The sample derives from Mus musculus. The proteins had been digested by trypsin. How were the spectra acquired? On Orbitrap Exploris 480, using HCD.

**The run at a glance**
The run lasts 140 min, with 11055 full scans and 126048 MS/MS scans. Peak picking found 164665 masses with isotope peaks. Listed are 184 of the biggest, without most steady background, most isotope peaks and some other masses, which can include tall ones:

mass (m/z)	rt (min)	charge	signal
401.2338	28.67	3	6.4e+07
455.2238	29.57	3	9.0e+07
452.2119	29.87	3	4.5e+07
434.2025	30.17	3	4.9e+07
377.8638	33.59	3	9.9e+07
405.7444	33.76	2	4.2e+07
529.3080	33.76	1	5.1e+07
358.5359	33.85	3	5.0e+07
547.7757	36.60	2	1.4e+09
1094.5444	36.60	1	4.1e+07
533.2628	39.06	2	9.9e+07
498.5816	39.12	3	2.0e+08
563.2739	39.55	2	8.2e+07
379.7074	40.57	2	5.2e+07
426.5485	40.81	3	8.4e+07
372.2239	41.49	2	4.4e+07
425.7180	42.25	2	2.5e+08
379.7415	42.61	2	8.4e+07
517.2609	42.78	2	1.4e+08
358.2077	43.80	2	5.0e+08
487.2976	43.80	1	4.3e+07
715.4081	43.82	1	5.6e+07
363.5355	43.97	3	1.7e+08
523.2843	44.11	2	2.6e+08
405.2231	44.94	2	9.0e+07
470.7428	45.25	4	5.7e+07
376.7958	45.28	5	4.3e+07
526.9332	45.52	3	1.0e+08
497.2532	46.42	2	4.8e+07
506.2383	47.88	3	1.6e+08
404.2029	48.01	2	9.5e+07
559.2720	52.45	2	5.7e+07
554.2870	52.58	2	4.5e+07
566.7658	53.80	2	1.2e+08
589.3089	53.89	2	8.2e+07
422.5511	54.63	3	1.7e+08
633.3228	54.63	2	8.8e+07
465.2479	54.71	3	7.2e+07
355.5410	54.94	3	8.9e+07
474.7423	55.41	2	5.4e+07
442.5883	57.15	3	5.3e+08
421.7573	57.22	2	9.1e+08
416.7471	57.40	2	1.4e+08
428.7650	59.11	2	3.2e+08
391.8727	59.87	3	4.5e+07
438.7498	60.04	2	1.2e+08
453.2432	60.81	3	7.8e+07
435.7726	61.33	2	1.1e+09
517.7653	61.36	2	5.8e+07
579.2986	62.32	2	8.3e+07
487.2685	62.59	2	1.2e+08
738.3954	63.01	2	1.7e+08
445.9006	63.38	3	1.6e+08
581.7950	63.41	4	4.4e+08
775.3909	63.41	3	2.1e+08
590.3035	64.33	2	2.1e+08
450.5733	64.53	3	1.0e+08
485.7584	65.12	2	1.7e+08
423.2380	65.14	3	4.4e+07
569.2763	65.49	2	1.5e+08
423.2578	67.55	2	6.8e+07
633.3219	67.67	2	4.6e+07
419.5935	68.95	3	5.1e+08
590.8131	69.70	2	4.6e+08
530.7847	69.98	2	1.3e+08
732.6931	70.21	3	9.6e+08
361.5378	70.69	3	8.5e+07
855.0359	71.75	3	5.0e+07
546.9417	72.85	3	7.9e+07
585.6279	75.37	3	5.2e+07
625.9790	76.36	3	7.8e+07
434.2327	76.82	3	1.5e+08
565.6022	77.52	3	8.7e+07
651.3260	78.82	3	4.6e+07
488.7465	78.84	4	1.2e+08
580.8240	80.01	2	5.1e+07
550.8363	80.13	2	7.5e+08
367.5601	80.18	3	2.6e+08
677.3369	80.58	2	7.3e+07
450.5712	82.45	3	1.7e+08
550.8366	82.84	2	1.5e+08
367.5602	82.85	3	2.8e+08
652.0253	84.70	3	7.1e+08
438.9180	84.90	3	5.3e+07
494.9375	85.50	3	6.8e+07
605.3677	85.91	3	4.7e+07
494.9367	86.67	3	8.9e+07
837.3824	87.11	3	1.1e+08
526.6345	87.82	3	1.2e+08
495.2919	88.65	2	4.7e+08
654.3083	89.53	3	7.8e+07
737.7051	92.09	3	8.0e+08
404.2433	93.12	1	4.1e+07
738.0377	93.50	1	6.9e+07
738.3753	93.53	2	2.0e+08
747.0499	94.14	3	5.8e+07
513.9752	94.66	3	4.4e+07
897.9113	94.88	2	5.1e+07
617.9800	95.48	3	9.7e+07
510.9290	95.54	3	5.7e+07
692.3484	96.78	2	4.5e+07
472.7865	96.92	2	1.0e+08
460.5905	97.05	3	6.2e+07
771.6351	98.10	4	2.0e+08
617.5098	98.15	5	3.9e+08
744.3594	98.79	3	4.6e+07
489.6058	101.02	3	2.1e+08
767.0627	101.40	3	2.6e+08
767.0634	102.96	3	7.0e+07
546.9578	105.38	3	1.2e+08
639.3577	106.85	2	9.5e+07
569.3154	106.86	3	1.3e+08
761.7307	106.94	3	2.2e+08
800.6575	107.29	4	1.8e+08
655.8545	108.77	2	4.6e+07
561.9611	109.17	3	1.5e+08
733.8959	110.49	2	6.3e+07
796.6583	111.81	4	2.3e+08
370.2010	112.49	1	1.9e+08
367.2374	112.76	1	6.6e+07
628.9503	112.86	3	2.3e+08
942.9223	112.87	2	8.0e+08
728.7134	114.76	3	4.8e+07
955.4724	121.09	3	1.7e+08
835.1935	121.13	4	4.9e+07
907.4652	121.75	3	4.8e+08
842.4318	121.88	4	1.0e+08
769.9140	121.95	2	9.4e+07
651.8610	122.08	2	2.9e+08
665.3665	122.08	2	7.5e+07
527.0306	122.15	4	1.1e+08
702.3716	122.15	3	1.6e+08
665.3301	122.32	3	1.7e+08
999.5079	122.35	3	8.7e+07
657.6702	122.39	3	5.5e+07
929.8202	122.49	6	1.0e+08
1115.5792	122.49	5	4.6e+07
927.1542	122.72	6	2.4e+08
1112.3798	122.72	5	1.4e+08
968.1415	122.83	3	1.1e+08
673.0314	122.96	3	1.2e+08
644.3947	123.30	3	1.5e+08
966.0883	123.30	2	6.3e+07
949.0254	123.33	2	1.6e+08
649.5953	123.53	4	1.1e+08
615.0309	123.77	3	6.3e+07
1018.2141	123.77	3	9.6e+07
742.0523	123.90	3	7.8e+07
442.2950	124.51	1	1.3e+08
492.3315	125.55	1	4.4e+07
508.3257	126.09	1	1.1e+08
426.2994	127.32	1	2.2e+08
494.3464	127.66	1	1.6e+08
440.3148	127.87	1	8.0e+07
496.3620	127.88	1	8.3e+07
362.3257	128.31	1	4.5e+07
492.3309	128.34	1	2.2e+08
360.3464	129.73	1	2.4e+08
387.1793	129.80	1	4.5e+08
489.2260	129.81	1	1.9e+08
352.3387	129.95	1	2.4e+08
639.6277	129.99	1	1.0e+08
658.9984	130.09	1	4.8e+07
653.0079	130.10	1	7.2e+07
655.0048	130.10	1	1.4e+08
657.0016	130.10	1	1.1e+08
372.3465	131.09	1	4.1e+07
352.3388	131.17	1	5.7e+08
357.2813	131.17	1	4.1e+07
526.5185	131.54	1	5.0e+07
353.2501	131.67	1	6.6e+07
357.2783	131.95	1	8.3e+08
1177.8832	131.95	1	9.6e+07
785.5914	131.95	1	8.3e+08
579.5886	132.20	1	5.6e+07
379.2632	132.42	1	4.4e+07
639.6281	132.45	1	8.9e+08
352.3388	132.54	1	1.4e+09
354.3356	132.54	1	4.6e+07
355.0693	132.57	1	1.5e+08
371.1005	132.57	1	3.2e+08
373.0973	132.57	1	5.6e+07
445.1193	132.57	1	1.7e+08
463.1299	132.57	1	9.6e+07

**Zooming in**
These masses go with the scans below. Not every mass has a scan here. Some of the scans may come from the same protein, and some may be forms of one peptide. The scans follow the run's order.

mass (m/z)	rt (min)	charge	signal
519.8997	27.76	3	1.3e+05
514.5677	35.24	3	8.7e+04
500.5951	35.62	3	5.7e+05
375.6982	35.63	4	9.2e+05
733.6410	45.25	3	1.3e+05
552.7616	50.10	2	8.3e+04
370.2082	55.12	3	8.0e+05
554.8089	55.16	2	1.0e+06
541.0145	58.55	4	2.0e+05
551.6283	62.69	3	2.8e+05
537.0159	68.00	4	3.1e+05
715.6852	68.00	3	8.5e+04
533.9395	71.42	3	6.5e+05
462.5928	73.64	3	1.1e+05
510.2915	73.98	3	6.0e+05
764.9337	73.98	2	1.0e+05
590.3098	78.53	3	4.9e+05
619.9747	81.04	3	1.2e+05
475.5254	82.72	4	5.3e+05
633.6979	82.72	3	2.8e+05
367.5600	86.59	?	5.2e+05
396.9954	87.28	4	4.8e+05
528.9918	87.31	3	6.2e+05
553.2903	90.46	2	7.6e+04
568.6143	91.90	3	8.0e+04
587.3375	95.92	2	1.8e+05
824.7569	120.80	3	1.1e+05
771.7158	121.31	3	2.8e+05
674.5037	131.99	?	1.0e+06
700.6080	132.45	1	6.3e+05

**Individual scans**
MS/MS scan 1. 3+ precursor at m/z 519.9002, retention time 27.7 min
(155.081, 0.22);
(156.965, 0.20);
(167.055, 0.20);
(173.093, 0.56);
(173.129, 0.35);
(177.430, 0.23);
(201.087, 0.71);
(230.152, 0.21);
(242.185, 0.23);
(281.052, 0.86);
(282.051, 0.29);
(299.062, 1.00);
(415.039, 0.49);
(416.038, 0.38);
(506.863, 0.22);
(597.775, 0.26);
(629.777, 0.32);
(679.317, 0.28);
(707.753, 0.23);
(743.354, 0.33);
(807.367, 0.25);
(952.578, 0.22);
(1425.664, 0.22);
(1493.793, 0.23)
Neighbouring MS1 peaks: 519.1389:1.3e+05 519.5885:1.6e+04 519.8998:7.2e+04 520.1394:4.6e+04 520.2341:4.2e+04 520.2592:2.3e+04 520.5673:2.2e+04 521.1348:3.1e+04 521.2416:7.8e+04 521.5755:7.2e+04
Fragment annotation:
y7 807.367
y12++ 629.777
y13++ 679.317
b2 201.087
y2-CH4SO 230.152
y7-CH4SO 743.354
y12-CH4SO++ 597.775
a2 173.093
Possible peptides:
#1 AEVAAGDHPTDAEM[+15.9949]K [0.60]

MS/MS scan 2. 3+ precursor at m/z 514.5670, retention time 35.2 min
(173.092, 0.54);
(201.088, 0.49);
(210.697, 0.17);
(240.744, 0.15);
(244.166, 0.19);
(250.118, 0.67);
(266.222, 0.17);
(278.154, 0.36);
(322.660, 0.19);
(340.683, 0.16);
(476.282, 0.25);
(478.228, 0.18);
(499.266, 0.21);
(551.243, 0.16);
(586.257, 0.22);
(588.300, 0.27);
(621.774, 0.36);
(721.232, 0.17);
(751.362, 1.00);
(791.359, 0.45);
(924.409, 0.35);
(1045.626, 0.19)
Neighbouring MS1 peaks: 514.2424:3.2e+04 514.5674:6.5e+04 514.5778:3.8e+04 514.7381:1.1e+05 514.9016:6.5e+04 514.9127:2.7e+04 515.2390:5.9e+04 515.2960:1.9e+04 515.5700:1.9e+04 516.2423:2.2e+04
Fragment annotation:
y2 278.154
y4 478.228
y7 791.359
y11++ 586.257
y12++ 621.774
b2 201.088
a2 173.092
Possible peptides:
#1 AEVAAGDHPTDAEMK [0.90]

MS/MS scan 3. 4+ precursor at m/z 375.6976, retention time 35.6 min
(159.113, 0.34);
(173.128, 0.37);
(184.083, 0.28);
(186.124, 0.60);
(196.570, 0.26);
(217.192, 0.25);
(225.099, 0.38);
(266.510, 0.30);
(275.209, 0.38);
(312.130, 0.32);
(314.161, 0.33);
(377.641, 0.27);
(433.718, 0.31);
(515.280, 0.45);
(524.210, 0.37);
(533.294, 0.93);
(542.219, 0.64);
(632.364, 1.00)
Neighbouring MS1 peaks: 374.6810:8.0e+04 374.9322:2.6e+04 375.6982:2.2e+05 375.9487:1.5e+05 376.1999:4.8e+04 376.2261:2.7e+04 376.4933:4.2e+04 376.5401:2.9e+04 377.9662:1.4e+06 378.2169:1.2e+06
Fragment annotation:
y2 275.209
y4 533.294
y5 632.364
b3 312.130
b5 542.219
y4-H2O 515.280
b5-H2O 524.210
SH internal 225.099
Possible peptides:
#1 SSHETLNVVEEKK [0.90]

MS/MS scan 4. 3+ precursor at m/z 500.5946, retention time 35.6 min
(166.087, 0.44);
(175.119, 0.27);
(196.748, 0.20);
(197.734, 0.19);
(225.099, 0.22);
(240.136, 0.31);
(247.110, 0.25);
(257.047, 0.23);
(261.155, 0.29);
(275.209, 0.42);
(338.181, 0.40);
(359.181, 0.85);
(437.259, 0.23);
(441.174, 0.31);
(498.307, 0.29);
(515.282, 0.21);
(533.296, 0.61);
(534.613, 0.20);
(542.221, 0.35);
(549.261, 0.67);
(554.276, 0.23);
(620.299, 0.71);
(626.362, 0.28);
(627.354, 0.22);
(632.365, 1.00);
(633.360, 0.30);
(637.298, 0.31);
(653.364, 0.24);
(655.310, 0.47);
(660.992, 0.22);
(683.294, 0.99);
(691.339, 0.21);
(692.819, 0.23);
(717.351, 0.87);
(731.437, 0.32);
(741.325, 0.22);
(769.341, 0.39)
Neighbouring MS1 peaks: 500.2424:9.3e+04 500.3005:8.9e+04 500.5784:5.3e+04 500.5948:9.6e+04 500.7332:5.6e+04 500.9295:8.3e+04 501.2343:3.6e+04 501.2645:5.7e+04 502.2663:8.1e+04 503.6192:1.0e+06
Same neutral mass as scan 3, in a different charge state and at about the same time. The peaks in common include scan 3's b5, y2, y4 and y5.
Fragment annotation:
y2 275.209
y4 533.296
y5 632.365
y6 731.437
b4 441.174
b5 542.221
b6 655.310
b7 769.341
y4-H2O 515.282
b6-H2O 637.298
Possible peptides:
#1 SSHETLNVVEEKK [0.99]

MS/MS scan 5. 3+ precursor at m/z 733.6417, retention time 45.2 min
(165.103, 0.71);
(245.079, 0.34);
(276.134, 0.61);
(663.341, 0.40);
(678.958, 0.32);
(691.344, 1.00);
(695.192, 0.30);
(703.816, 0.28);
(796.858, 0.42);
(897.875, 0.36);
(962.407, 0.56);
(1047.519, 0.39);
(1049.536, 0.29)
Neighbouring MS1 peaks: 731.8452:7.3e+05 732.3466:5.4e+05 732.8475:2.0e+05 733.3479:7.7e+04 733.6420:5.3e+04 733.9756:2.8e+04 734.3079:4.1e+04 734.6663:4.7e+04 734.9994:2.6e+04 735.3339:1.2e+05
Fragment annotation:
y10 1047.519
y13++ 703.816
y15++ 796.858
y17++ 897.875
y18++ 962.407
b2 276.134
DE internal 245.079
Possible peptides:
#1 FQESDDADEDYGRDSGPPAK [0.90]

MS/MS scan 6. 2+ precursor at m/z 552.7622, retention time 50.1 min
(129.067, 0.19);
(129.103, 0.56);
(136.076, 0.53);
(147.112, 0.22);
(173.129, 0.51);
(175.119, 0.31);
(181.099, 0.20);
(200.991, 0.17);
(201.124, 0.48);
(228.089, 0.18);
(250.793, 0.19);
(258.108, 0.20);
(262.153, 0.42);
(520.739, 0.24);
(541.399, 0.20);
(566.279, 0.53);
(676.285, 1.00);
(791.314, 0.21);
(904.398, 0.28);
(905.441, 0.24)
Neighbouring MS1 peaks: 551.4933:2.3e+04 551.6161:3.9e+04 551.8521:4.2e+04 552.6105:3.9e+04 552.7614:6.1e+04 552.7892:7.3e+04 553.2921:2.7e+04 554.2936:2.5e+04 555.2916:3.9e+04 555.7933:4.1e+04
Fragment annotation:
y1 175.119
y2 262.153
y6 676.285
y7 791.314
y8 904.398
b2 201.124
a2 173.129
Possible peptides:
#1 SLIDPDSDSR [0.99]

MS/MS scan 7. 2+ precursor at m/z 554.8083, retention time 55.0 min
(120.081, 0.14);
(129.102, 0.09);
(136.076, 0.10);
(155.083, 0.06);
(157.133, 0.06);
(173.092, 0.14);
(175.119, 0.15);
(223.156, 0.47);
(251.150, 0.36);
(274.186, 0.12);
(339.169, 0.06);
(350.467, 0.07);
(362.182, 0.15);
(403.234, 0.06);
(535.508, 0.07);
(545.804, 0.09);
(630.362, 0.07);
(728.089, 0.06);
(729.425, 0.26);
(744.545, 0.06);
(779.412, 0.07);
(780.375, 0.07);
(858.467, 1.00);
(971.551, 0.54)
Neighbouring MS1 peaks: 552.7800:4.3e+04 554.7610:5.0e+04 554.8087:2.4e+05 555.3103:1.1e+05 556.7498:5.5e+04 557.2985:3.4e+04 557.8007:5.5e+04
Fragment annotation:
y1 175.119
y2 274.186
y3 403.234
y5 630.362
y6 729.425
y7 858.467
y8 971.551
b2 251.150
b3-H2O 362.182
a2 223.156
precursor-H2O++ 545.804
Possible peptides:
#1 HLEVQVEVR [0.99]

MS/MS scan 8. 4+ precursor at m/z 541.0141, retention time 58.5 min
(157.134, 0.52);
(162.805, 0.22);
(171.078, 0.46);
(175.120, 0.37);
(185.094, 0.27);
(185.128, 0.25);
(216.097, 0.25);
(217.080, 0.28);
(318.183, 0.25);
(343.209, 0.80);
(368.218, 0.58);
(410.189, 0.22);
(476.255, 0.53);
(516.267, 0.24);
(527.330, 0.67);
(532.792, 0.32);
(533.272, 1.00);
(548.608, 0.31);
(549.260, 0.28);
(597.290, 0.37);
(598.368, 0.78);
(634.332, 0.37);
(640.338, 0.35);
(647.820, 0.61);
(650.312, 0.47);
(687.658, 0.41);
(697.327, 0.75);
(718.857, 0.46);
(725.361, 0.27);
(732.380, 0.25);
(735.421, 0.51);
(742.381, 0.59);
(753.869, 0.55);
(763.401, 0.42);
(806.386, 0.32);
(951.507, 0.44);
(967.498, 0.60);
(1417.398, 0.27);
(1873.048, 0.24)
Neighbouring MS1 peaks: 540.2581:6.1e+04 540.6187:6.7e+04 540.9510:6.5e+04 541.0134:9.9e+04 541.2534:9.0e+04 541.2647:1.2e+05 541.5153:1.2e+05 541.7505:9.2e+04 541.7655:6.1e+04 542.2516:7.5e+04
Fragment annotation:
y1 175.120
y3 343.209
y5 527.330
y6 598.368
y7 735.421
y7++ 368.218
y9 951.507
y9++ 476.255
y10++ 532.792
y12++ 640.338
b4 533.272
y15-NH3++ 806.386
b3-NH3++ 185.094
AI-CO internal 157.134
AI internal 185.128
TN internal 216.097
DT internal 217.080
Possible peptides:
#1 KQEFM[+15.9949]SDTNLSEHAAIPAR [0.99]

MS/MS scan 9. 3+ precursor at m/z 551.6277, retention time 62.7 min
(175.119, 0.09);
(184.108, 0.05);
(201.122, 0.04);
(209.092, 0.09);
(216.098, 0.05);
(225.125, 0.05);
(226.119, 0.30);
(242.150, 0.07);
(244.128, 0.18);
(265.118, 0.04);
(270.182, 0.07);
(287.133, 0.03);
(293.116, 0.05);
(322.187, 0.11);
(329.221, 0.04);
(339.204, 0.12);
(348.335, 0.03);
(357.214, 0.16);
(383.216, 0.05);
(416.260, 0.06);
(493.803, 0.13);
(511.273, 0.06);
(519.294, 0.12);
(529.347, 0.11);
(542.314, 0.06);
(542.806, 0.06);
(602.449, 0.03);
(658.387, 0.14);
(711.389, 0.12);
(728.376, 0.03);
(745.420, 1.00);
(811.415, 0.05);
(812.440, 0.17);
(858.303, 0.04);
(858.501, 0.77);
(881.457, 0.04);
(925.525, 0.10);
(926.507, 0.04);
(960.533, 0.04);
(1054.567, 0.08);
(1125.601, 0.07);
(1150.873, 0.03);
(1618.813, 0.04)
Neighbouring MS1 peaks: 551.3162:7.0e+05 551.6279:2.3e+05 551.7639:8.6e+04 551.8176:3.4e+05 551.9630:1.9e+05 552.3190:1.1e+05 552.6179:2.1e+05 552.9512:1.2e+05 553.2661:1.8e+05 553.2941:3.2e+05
Fragment annotation:
y1 175.119
y3 383.216
y4 511.273
y6 711.389
y7 812.440
y8 925.525
y9 1054.567
y10 1125.601
b2 242.150
b2-NH3 225.125
Possible peptides:
#1 LQASQAEITSLQHAR [0.99]

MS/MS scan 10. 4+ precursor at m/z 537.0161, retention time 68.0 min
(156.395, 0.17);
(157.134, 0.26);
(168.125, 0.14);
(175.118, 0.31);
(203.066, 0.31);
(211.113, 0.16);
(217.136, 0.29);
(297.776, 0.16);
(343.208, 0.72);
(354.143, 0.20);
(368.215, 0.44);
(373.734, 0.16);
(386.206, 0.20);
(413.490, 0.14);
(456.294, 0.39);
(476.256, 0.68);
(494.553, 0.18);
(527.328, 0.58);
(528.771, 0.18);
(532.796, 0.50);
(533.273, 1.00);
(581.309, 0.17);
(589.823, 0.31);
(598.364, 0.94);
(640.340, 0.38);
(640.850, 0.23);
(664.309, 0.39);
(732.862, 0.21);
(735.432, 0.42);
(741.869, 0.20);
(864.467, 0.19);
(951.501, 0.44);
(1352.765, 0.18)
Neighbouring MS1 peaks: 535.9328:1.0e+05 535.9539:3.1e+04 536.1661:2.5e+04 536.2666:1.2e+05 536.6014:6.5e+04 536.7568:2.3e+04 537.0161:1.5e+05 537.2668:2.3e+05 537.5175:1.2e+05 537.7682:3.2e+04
Compared with scan 8, the neutral mass is about 15.99 Da lighter. Recurring here: that scan's y5, y6, y7, y7++, y9, y9++, y10++ and y12++.
Fragment annotation:
y1 175.118
y3 343.208
y4 456.294
y5 527.328
y6 598.364
y7 735.432
y7++ 368.215
y8 864.467
y9 951.501
y9++ 476.256
y10++ 532.796
y11++ 589.823
y12++ 640.340
b3 386.206
b4 533.273
b5 664.309
y11-NH3++ 581.309
y14-NH3++ 732.862
SD internal 203.066
SEH internal 354.143
Possible peptides:
#1 KQEFMSDTNLSEHAAIPAR [0.99]

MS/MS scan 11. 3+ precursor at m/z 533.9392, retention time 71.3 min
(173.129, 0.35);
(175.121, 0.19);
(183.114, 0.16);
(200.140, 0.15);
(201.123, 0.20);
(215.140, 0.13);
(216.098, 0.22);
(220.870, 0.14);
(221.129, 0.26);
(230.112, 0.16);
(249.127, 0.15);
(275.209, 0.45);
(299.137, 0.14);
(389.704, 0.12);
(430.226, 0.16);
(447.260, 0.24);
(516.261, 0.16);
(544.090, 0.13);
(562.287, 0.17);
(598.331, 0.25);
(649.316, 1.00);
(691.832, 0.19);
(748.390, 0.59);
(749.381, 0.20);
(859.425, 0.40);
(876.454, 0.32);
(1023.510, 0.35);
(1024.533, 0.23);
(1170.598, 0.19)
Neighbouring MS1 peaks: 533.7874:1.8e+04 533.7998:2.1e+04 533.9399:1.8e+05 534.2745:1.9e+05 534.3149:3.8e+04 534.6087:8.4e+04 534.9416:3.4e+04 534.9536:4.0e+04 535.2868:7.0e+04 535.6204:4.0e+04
Fragment annotation:
y2 275.209
y4 447.260
y5 562.287
y6 649.316
y7 748.390
y8 876.454
y9 1023.510
y10 1170.598
b2 201.123
b4 430.226
y8-NH3 859.425
y12-NH3++ 691.832
b2-H2O 183.114
a2 173.129
SQ internal 216.098
TF-CO internal 221.129
TF internal 249.127
Possible peptides:
#1 LSQTFFQVSDGDKK [0.99]

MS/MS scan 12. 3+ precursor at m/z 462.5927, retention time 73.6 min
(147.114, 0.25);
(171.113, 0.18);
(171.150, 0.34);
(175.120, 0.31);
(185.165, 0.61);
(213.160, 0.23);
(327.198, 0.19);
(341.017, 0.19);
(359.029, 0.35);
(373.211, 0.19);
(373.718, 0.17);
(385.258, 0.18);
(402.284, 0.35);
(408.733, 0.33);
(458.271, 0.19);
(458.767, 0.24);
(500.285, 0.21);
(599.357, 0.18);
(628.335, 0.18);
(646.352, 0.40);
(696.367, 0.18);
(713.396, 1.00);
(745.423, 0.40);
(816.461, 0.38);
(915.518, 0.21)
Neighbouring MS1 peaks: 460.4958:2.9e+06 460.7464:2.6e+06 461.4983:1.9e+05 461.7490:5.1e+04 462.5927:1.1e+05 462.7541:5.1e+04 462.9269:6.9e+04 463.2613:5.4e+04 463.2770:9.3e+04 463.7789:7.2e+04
Fragment annotation:
y1 147.114
y3 402.284
y5 646.352
y6 745.423
y6++ 373.211
y7 816.461
y7++ 408.733
y8 915.518
y8++ 458.271
y3-NH3 385.258
y4-NH3 500.285
y5-H2O 628.335
VA internal 171.113
LV-CO internal 185.165
LV internal 213.160
Possible peptides:
#1 EELVVAVEDVRK [0.99]

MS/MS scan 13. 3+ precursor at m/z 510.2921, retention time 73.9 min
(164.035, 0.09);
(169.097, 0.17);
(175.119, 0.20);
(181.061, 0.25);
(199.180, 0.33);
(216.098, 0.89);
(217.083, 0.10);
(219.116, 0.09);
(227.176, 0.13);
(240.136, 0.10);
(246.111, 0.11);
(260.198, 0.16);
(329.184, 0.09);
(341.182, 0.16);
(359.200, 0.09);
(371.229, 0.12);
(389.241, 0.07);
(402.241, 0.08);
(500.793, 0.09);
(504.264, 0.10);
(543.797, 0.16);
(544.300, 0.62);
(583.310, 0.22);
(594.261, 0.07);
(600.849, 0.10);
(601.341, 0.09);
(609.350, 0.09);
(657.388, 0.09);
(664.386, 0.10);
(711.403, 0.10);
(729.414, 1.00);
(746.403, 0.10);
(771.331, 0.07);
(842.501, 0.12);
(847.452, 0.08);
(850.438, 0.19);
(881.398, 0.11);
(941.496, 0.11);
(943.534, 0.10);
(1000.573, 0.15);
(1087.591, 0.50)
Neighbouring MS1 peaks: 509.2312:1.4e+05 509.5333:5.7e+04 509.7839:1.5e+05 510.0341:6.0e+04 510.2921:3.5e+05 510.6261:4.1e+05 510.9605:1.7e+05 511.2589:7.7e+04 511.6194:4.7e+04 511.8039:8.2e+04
Fragment annotation:
y2 260.198
y3 389.241
y4 504.264
y6 729.414
y7 842.501
y8 943.534
y9 1000.573
y9++ 500.793
y10 1087.591
y10++ 544.300
y11++ 600.849
y12++ 657.388
b2 216.098
b3 329.184
y3-H2O 371.229
y6-H2O 711.403
LL-CO internal 199.180
LL internal 227.176
SGT internal 246.111
PKD internal 341.182
PKDEL internal 583.310
Possible peptides:
#1 SQLLSGTLPKDELK [0.99]

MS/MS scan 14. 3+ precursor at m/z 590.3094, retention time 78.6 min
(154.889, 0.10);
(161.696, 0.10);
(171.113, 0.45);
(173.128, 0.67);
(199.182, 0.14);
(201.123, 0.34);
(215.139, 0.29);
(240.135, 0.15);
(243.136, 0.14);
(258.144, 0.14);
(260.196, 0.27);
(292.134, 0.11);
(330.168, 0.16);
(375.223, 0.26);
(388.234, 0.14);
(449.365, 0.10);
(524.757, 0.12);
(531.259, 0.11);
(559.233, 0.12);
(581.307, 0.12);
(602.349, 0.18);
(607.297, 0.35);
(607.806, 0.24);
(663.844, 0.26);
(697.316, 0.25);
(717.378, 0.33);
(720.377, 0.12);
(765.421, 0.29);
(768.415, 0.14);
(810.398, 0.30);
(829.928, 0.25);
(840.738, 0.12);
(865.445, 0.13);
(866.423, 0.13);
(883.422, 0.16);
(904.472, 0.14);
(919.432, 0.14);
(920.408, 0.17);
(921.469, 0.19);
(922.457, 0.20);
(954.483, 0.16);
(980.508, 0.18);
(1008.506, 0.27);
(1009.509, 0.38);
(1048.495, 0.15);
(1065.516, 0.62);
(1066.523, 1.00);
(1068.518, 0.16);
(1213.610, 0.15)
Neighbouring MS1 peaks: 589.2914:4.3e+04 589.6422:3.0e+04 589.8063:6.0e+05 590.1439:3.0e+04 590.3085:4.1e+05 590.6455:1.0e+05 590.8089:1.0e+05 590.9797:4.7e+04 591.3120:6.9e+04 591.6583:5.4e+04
Fragment annotation:
y7 768.415
y8 883.422
y9 954.483
y12 1213.610
y12++ 607.297
y13++ 663.844
y14++ 720.377
b2 201.123
b3 330.168
y8-H2O 865.445
y8-NH3 866.423
a2 173.128
Possible peptides:
#1 SLELISTAADHSNAAIR [0.90]

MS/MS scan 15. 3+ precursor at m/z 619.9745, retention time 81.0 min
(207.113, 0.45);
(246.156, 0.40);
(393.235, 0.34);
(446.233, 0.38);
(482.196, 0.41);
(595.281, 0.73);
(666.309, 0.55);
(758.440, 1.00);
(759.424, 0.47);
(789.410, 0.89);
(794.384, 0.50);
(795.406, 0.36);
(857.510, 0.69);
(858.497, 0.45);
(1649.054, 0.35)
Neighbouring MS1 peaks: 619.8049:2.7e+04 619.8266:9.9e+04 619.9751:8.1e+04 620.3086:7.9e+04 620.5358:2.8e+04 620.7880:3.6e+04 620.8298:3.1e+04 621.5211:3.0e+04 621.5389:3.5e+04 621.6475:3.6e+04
Fragment annotation:
y2 246.156
y4 446.233
y7 789.410
b4 482.196
b5 595.281
b6 666.309
b7 794.384
Possible peptides:
#1 HSQEIAQFQTELAEAR [0.90]

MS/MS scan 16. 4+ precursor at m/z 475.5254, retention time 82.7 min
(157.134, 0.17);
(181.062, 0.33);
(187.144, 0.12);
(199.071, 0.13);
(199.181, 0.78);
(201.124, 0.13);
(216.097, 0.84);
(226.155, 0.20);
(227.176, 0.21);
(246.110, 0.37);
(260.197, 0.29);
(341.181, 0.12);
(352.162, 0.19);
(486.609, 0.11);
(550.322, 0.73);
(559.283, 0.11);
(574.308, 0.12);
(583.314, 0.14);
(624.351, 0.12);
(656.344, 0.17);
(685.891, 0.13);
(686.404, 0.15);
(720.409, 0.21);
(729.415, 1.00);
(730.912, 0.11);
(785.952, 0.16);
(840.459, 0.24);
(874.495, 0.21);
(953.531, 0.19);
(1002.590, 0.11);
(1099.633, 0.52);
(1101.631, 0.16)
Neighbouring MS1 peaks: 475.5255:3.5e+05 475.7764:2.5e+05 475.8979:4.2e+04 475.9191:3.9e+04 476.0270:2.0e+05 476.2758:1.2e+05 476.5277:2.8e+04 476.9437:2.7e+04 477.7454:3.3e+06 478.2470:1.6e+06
Relative to scan 13, this peptide measures about 370.22 Da heavier. Shared peaks include scan 13's b2 and y2. Shifted by that mass, divided by the ion's charge: that scan's y4 to 874.495 (y7 here), y6 to 1099.633 (y9 here), y9++ to 685.891 (y12++ here), y10++ to 729.415 (y13++ here), y11++ to 785.952 (y14++ here).
Fragment annotation:
y2 260.197
y7 874.495
y8 1002.590
y9 1099.633
y9++ 550.322
y12++ 685.891
y13++ 729.415
y13+++ 486.609
y14++ 785.952
b2 216.097
y13-H2O++ 720.409
b2-NH3 199.071
LL-CO internal 199.181
LS internal 201.124
PK internal 226.155
LL internal 227.176
SGT internal 246.110
PKD internal 341.181
Possible peptides:
#1 SQLLSGTLPKDELKELK [0.99]

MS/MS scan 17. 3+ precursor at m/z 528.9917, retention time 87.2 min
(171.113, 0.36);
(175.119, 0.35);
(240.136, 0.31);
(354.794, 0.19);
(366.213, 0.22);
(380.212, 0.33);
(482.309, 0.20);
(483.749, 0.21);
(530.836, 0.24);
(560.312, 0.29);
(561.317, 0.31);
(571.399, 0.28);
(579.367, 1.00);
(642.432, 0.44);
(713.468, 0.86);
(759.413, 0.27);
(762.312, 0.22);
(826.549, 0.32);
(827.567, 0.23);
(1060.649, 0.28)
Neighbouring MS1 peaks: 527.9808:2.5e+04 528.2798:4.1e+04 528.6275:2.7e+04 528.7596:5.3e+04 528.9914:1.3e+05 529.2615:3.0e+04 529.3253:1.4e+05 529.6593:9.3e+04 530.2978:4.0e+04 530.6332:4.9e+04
Fragment annotation:
y1 175.119
y5 571.399
y6 642.432
y7 713.468
y8 826.549
y9++ 482.309
y10 1060.649
y10++ 530.836
y11++ 579.367
b2 171.113
b7 759.413
b7++ 380.212
Possible peptides:
#1 GLEKPPHLAALVLAR [0.99]

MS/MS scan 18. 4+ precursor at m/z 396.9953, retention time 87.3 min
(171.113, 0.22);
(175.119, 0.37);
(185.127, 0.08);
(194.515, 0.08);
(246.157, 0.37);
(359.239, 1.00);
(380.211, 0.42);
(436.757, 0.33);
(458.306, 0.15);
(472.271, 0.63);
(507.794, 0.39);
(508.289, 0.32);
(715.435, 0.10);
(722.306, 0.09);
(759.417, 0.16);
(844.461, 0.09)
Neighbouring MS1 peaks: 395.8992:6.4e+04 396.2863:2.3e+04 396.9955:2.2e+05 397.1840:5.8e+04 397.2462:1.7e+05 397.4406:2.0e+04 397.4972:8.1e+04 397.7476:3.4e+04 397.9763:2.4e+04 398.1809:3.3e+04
Same neutral mass as scan 17, at another charge and at about the same time. Shared peaks include scan 17's b2, b7, b7++ and y1.
Fragment annotation:
y1 175.119
y2 246.157
y3 359.239
y4 458.306
b2 171.113
b7 759.417
b7++ 380.211
b8++ 436.757
b9++ 472.271
b10++ 507.794
LA internal 185.127
Possible peptides:
#1 GLEKPPHLAALVLAR [0.99]

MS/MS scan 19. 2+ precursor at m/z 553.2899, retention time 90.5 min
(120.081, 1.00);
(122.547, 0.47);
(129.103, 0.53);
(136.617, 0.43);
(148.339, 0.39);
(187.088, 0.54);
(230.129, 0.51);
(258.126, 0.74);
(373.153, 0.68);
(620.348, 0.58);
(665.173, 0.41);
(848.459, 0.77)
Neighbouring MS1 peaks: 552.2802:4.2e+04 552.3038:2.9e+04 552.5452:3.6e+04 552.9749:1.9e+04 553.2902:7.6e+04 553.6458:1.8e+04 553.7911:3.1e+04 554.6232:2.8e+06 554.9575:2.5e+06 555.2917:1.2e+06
Fragment annotation:
y6 620.348
y8 848.459
b2 258.126
b3 373.153
y1-H2O 129.103
a2 230.129
Possible peptides:
#1 AWDIAVATMK [0.90]

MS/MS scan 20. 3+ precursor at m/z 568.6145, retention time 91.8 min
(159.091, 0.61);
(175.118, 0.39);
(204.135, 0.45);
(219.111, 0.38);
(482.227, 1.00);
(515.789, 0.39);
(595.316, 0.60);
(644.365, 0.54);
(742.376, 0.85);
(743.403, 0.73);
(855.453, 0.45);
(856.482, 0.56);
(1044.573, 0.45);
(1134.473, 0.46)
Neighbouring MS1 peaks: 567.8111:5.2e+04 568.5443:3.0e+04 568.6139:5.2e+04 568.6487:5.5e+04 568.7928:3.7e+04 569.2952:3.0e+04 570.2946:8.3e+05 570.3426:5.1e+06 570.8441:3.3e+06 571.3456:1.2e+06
Fragment annotation:
y2 204.135
y4 482.227
y5 595.316
y6 742.376
y7 855.453
b2 219.111
Possible peptides:
#1 FATASADGQIFIYDGK [0.90]

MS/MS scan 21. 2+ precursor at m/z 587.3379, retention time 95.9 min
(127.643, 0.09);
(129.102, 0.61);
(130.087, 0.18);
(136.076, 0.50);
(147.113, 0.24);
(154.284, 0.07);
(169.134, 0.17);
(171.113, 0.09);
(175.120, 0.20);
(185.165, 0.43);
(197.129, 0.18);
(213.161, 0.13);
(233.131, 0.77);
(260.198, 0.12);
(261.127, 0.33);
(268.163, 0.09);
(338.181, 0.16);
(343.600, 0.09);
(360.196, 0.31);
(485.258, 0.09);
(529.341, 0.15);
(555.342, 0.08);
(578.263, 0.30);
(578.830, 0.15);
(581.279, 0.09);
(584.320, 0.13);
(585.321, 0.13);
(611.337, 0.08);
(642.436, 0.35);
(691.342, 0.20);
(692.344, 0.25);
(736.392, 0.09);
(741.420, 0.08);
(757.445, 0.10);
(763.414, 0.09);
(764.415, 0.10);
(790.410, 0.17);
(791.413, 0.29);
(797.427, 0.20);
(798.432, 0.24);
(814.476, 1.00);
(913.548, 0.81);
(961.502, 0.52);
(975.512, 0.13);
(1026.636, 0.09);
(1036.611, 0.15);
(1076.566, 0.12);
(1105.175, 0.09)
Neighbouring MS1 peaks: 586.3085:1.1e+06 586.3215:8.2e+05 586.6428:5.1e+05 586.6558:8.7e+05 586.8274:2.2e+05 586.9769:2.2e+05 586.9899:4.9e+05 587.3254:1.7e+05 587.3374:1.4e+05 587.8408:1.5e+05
Fragment annotation:
y1 175.120
y4 529.341
y5 642.436
y6 757.445
y7 814.476
y8 913.548
y9 1026.636
b2 261.127
b3 360.196
b2-CH4SO 197.129
a2 233.131
precursor-CH4SO++ 555.342
precursor-NH3++ 578.830
Possible peptides:
#1 M[+15.9949]LVGDIIQIR [0.99]

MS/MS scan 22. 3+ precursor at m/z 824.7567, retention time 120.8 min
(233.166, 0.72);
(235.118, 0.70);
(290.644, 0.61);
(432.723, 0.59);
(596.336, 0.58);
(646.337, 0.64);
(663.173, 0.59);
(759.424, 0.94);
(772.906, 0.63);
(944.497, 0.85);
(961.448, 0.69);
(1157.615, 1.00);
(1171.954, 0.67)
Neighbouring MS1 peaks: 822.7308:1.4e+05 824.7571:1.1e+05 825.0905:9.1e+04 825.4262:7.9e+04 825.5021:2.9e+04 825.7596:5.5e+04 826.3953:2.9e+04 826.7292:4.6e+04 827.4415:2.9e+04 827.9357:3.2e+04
Fragment annotation:
y5 646.337
y6 759.424
y8 944.497
b10 1157.615
a2 233.166
PH internal 235.118
Possible peptides:
#1 IFPHLYLGSEWNAANLEELQK [0.60]

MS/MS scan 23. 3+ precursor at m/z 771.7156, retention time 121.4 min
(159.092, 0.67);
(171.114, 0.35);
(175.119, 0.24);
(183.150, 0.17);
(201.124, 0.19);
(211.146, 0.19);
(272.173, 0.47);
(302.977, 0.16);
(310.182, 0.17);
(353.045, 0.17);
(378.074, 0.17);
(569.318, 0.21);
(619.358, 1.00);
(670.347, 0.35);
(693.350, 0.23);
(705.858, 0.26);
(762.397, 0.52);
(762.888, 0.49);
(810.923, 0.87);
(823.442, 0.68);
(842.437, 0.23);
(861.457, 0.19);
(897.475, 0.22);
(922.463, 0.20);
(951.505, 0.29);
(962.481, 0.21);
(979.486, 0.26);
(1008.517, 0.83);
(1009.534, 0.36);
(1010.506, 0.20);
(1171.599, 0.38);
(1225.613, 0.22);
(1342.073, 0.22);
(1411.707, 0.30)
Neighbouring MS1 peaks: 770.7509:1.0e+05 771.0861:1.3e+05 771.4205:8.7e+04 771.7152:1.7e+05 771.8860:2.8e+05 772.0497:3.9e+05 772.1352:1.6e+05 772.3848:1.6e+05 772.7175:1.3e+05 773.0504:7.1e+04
Fragment annotation:
y1 175.119
y5 619.358
y5++ 310.182
y7 823.442
y8 951.505
y9 1008.517
y10 1171.599
b8 922.463
b9 979.486
Possible peptides:
#1 TKPDYFAVGYYGQGFPSFLR [0.90]

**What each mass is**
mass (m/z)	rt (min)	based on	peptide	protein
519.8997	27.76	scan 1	AEVAAGDHPTDAEM[+15.9949]K (uncertain)	Fkbp4, if the peptide is right
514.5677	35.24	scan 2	AEVAAGDHPTDAEMK	Fkbp4
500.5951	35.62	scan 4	SSHETLNVVEEKK	Epb41l2
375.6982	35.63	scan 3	SSHETLNVVEEKK	Epb41l2
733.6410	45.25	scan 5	FQESDDADEDYGRDSGPPAK	Nucks1
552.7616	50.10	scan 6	SLIDPDSDSR	Wwp1
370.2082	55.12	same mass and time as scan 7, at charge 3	HLEVQVEVR	Epb41l2
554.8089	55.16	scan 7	HLEVQVEVR	Epb41l2
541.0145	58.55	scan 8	KQEFM[+15.9949]SDTNLSEHAAIPAR	Dock2
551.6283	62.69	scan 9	LQASQAEITSLQHAR	Golga3
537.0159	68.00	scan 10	KQEFMSDTNLSEHAAIPAR	Dock2
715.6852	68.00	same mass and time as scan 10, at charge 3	KQEFMSDTNLSEHAAIPAR	Dock2
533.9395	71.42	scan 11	LSQTFFQVSDGDKK	Dock2
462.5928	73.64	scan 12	EELVVAVEDVRK	Ctnna1
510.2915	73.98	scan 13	SQLLSGTLPKDELK	Dock2
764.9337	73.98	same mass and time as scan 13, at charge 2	SQLLSGTLPKDELK	Dock2
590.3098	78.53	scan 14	SLELISTAADHSNAAIR	Fgd3
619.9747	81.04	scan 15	HSQEIAQFQTELAEAR	Golga3
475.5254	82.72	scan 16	SQLLSGTLPKDELKELK	Dock2
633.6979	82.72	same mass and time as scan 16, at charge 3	SQLLSGTLPKDELKELK	Dock2
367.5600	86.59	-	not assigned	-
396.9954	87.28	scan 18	GLEKPPHLAALVLAR	Cmas
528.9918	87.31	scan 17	GLEKPPHLAALVLAR	Cmas
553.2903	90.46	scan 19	AWDIAVATMK	Fkbp4
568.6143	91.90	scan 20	FATASADGQIFIYDGK	Wdr1
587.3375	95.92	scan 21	M[+15.9949]LVGDIIQIR	Dock2
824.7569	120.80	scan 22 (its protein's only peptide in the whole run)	IFPHLYLGSEWNAANLEELQK (uncertain)	Ssh3, if the peptide is right (rests on one peptide)
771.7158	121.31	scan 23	TKPDYFAVGYYGQGFPSFLR	Dock2
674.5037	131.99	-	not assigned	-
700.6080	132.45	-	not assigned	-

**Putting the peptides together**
- Scans 2 and 19: 2 peptides of Peptidyl-prolyl cis-trans isomerase FKBP4 (Fkbp4, P30416). These scans cover residues 89-98 and 427-441 of its 458 residues. Scan 1 may belong here too.
- Scans 3, 4 and 7: 2 peptides of Band 4.1-like protein 2 (Epb41l2, O70318). These scans cover residues 136-144 and 665-677 of its 988 residues.
- Scans 8, 10, 11, 13, 16, 21 and 23: 6 peptides of Dedicator of cytokinesis protein 2 (Dock2, Q8C3J5). These scans cover residues 129-145, 385-394, 1337-1356, 1724-1742 and 1781-1794 of its 1828 residues.
- Scans 9 and 15: 2 peptides of Golgin subfamily A member 3 (Golga3, P55937). These scans cover residues 557-571 and 1243-1258 of its 1487 residues.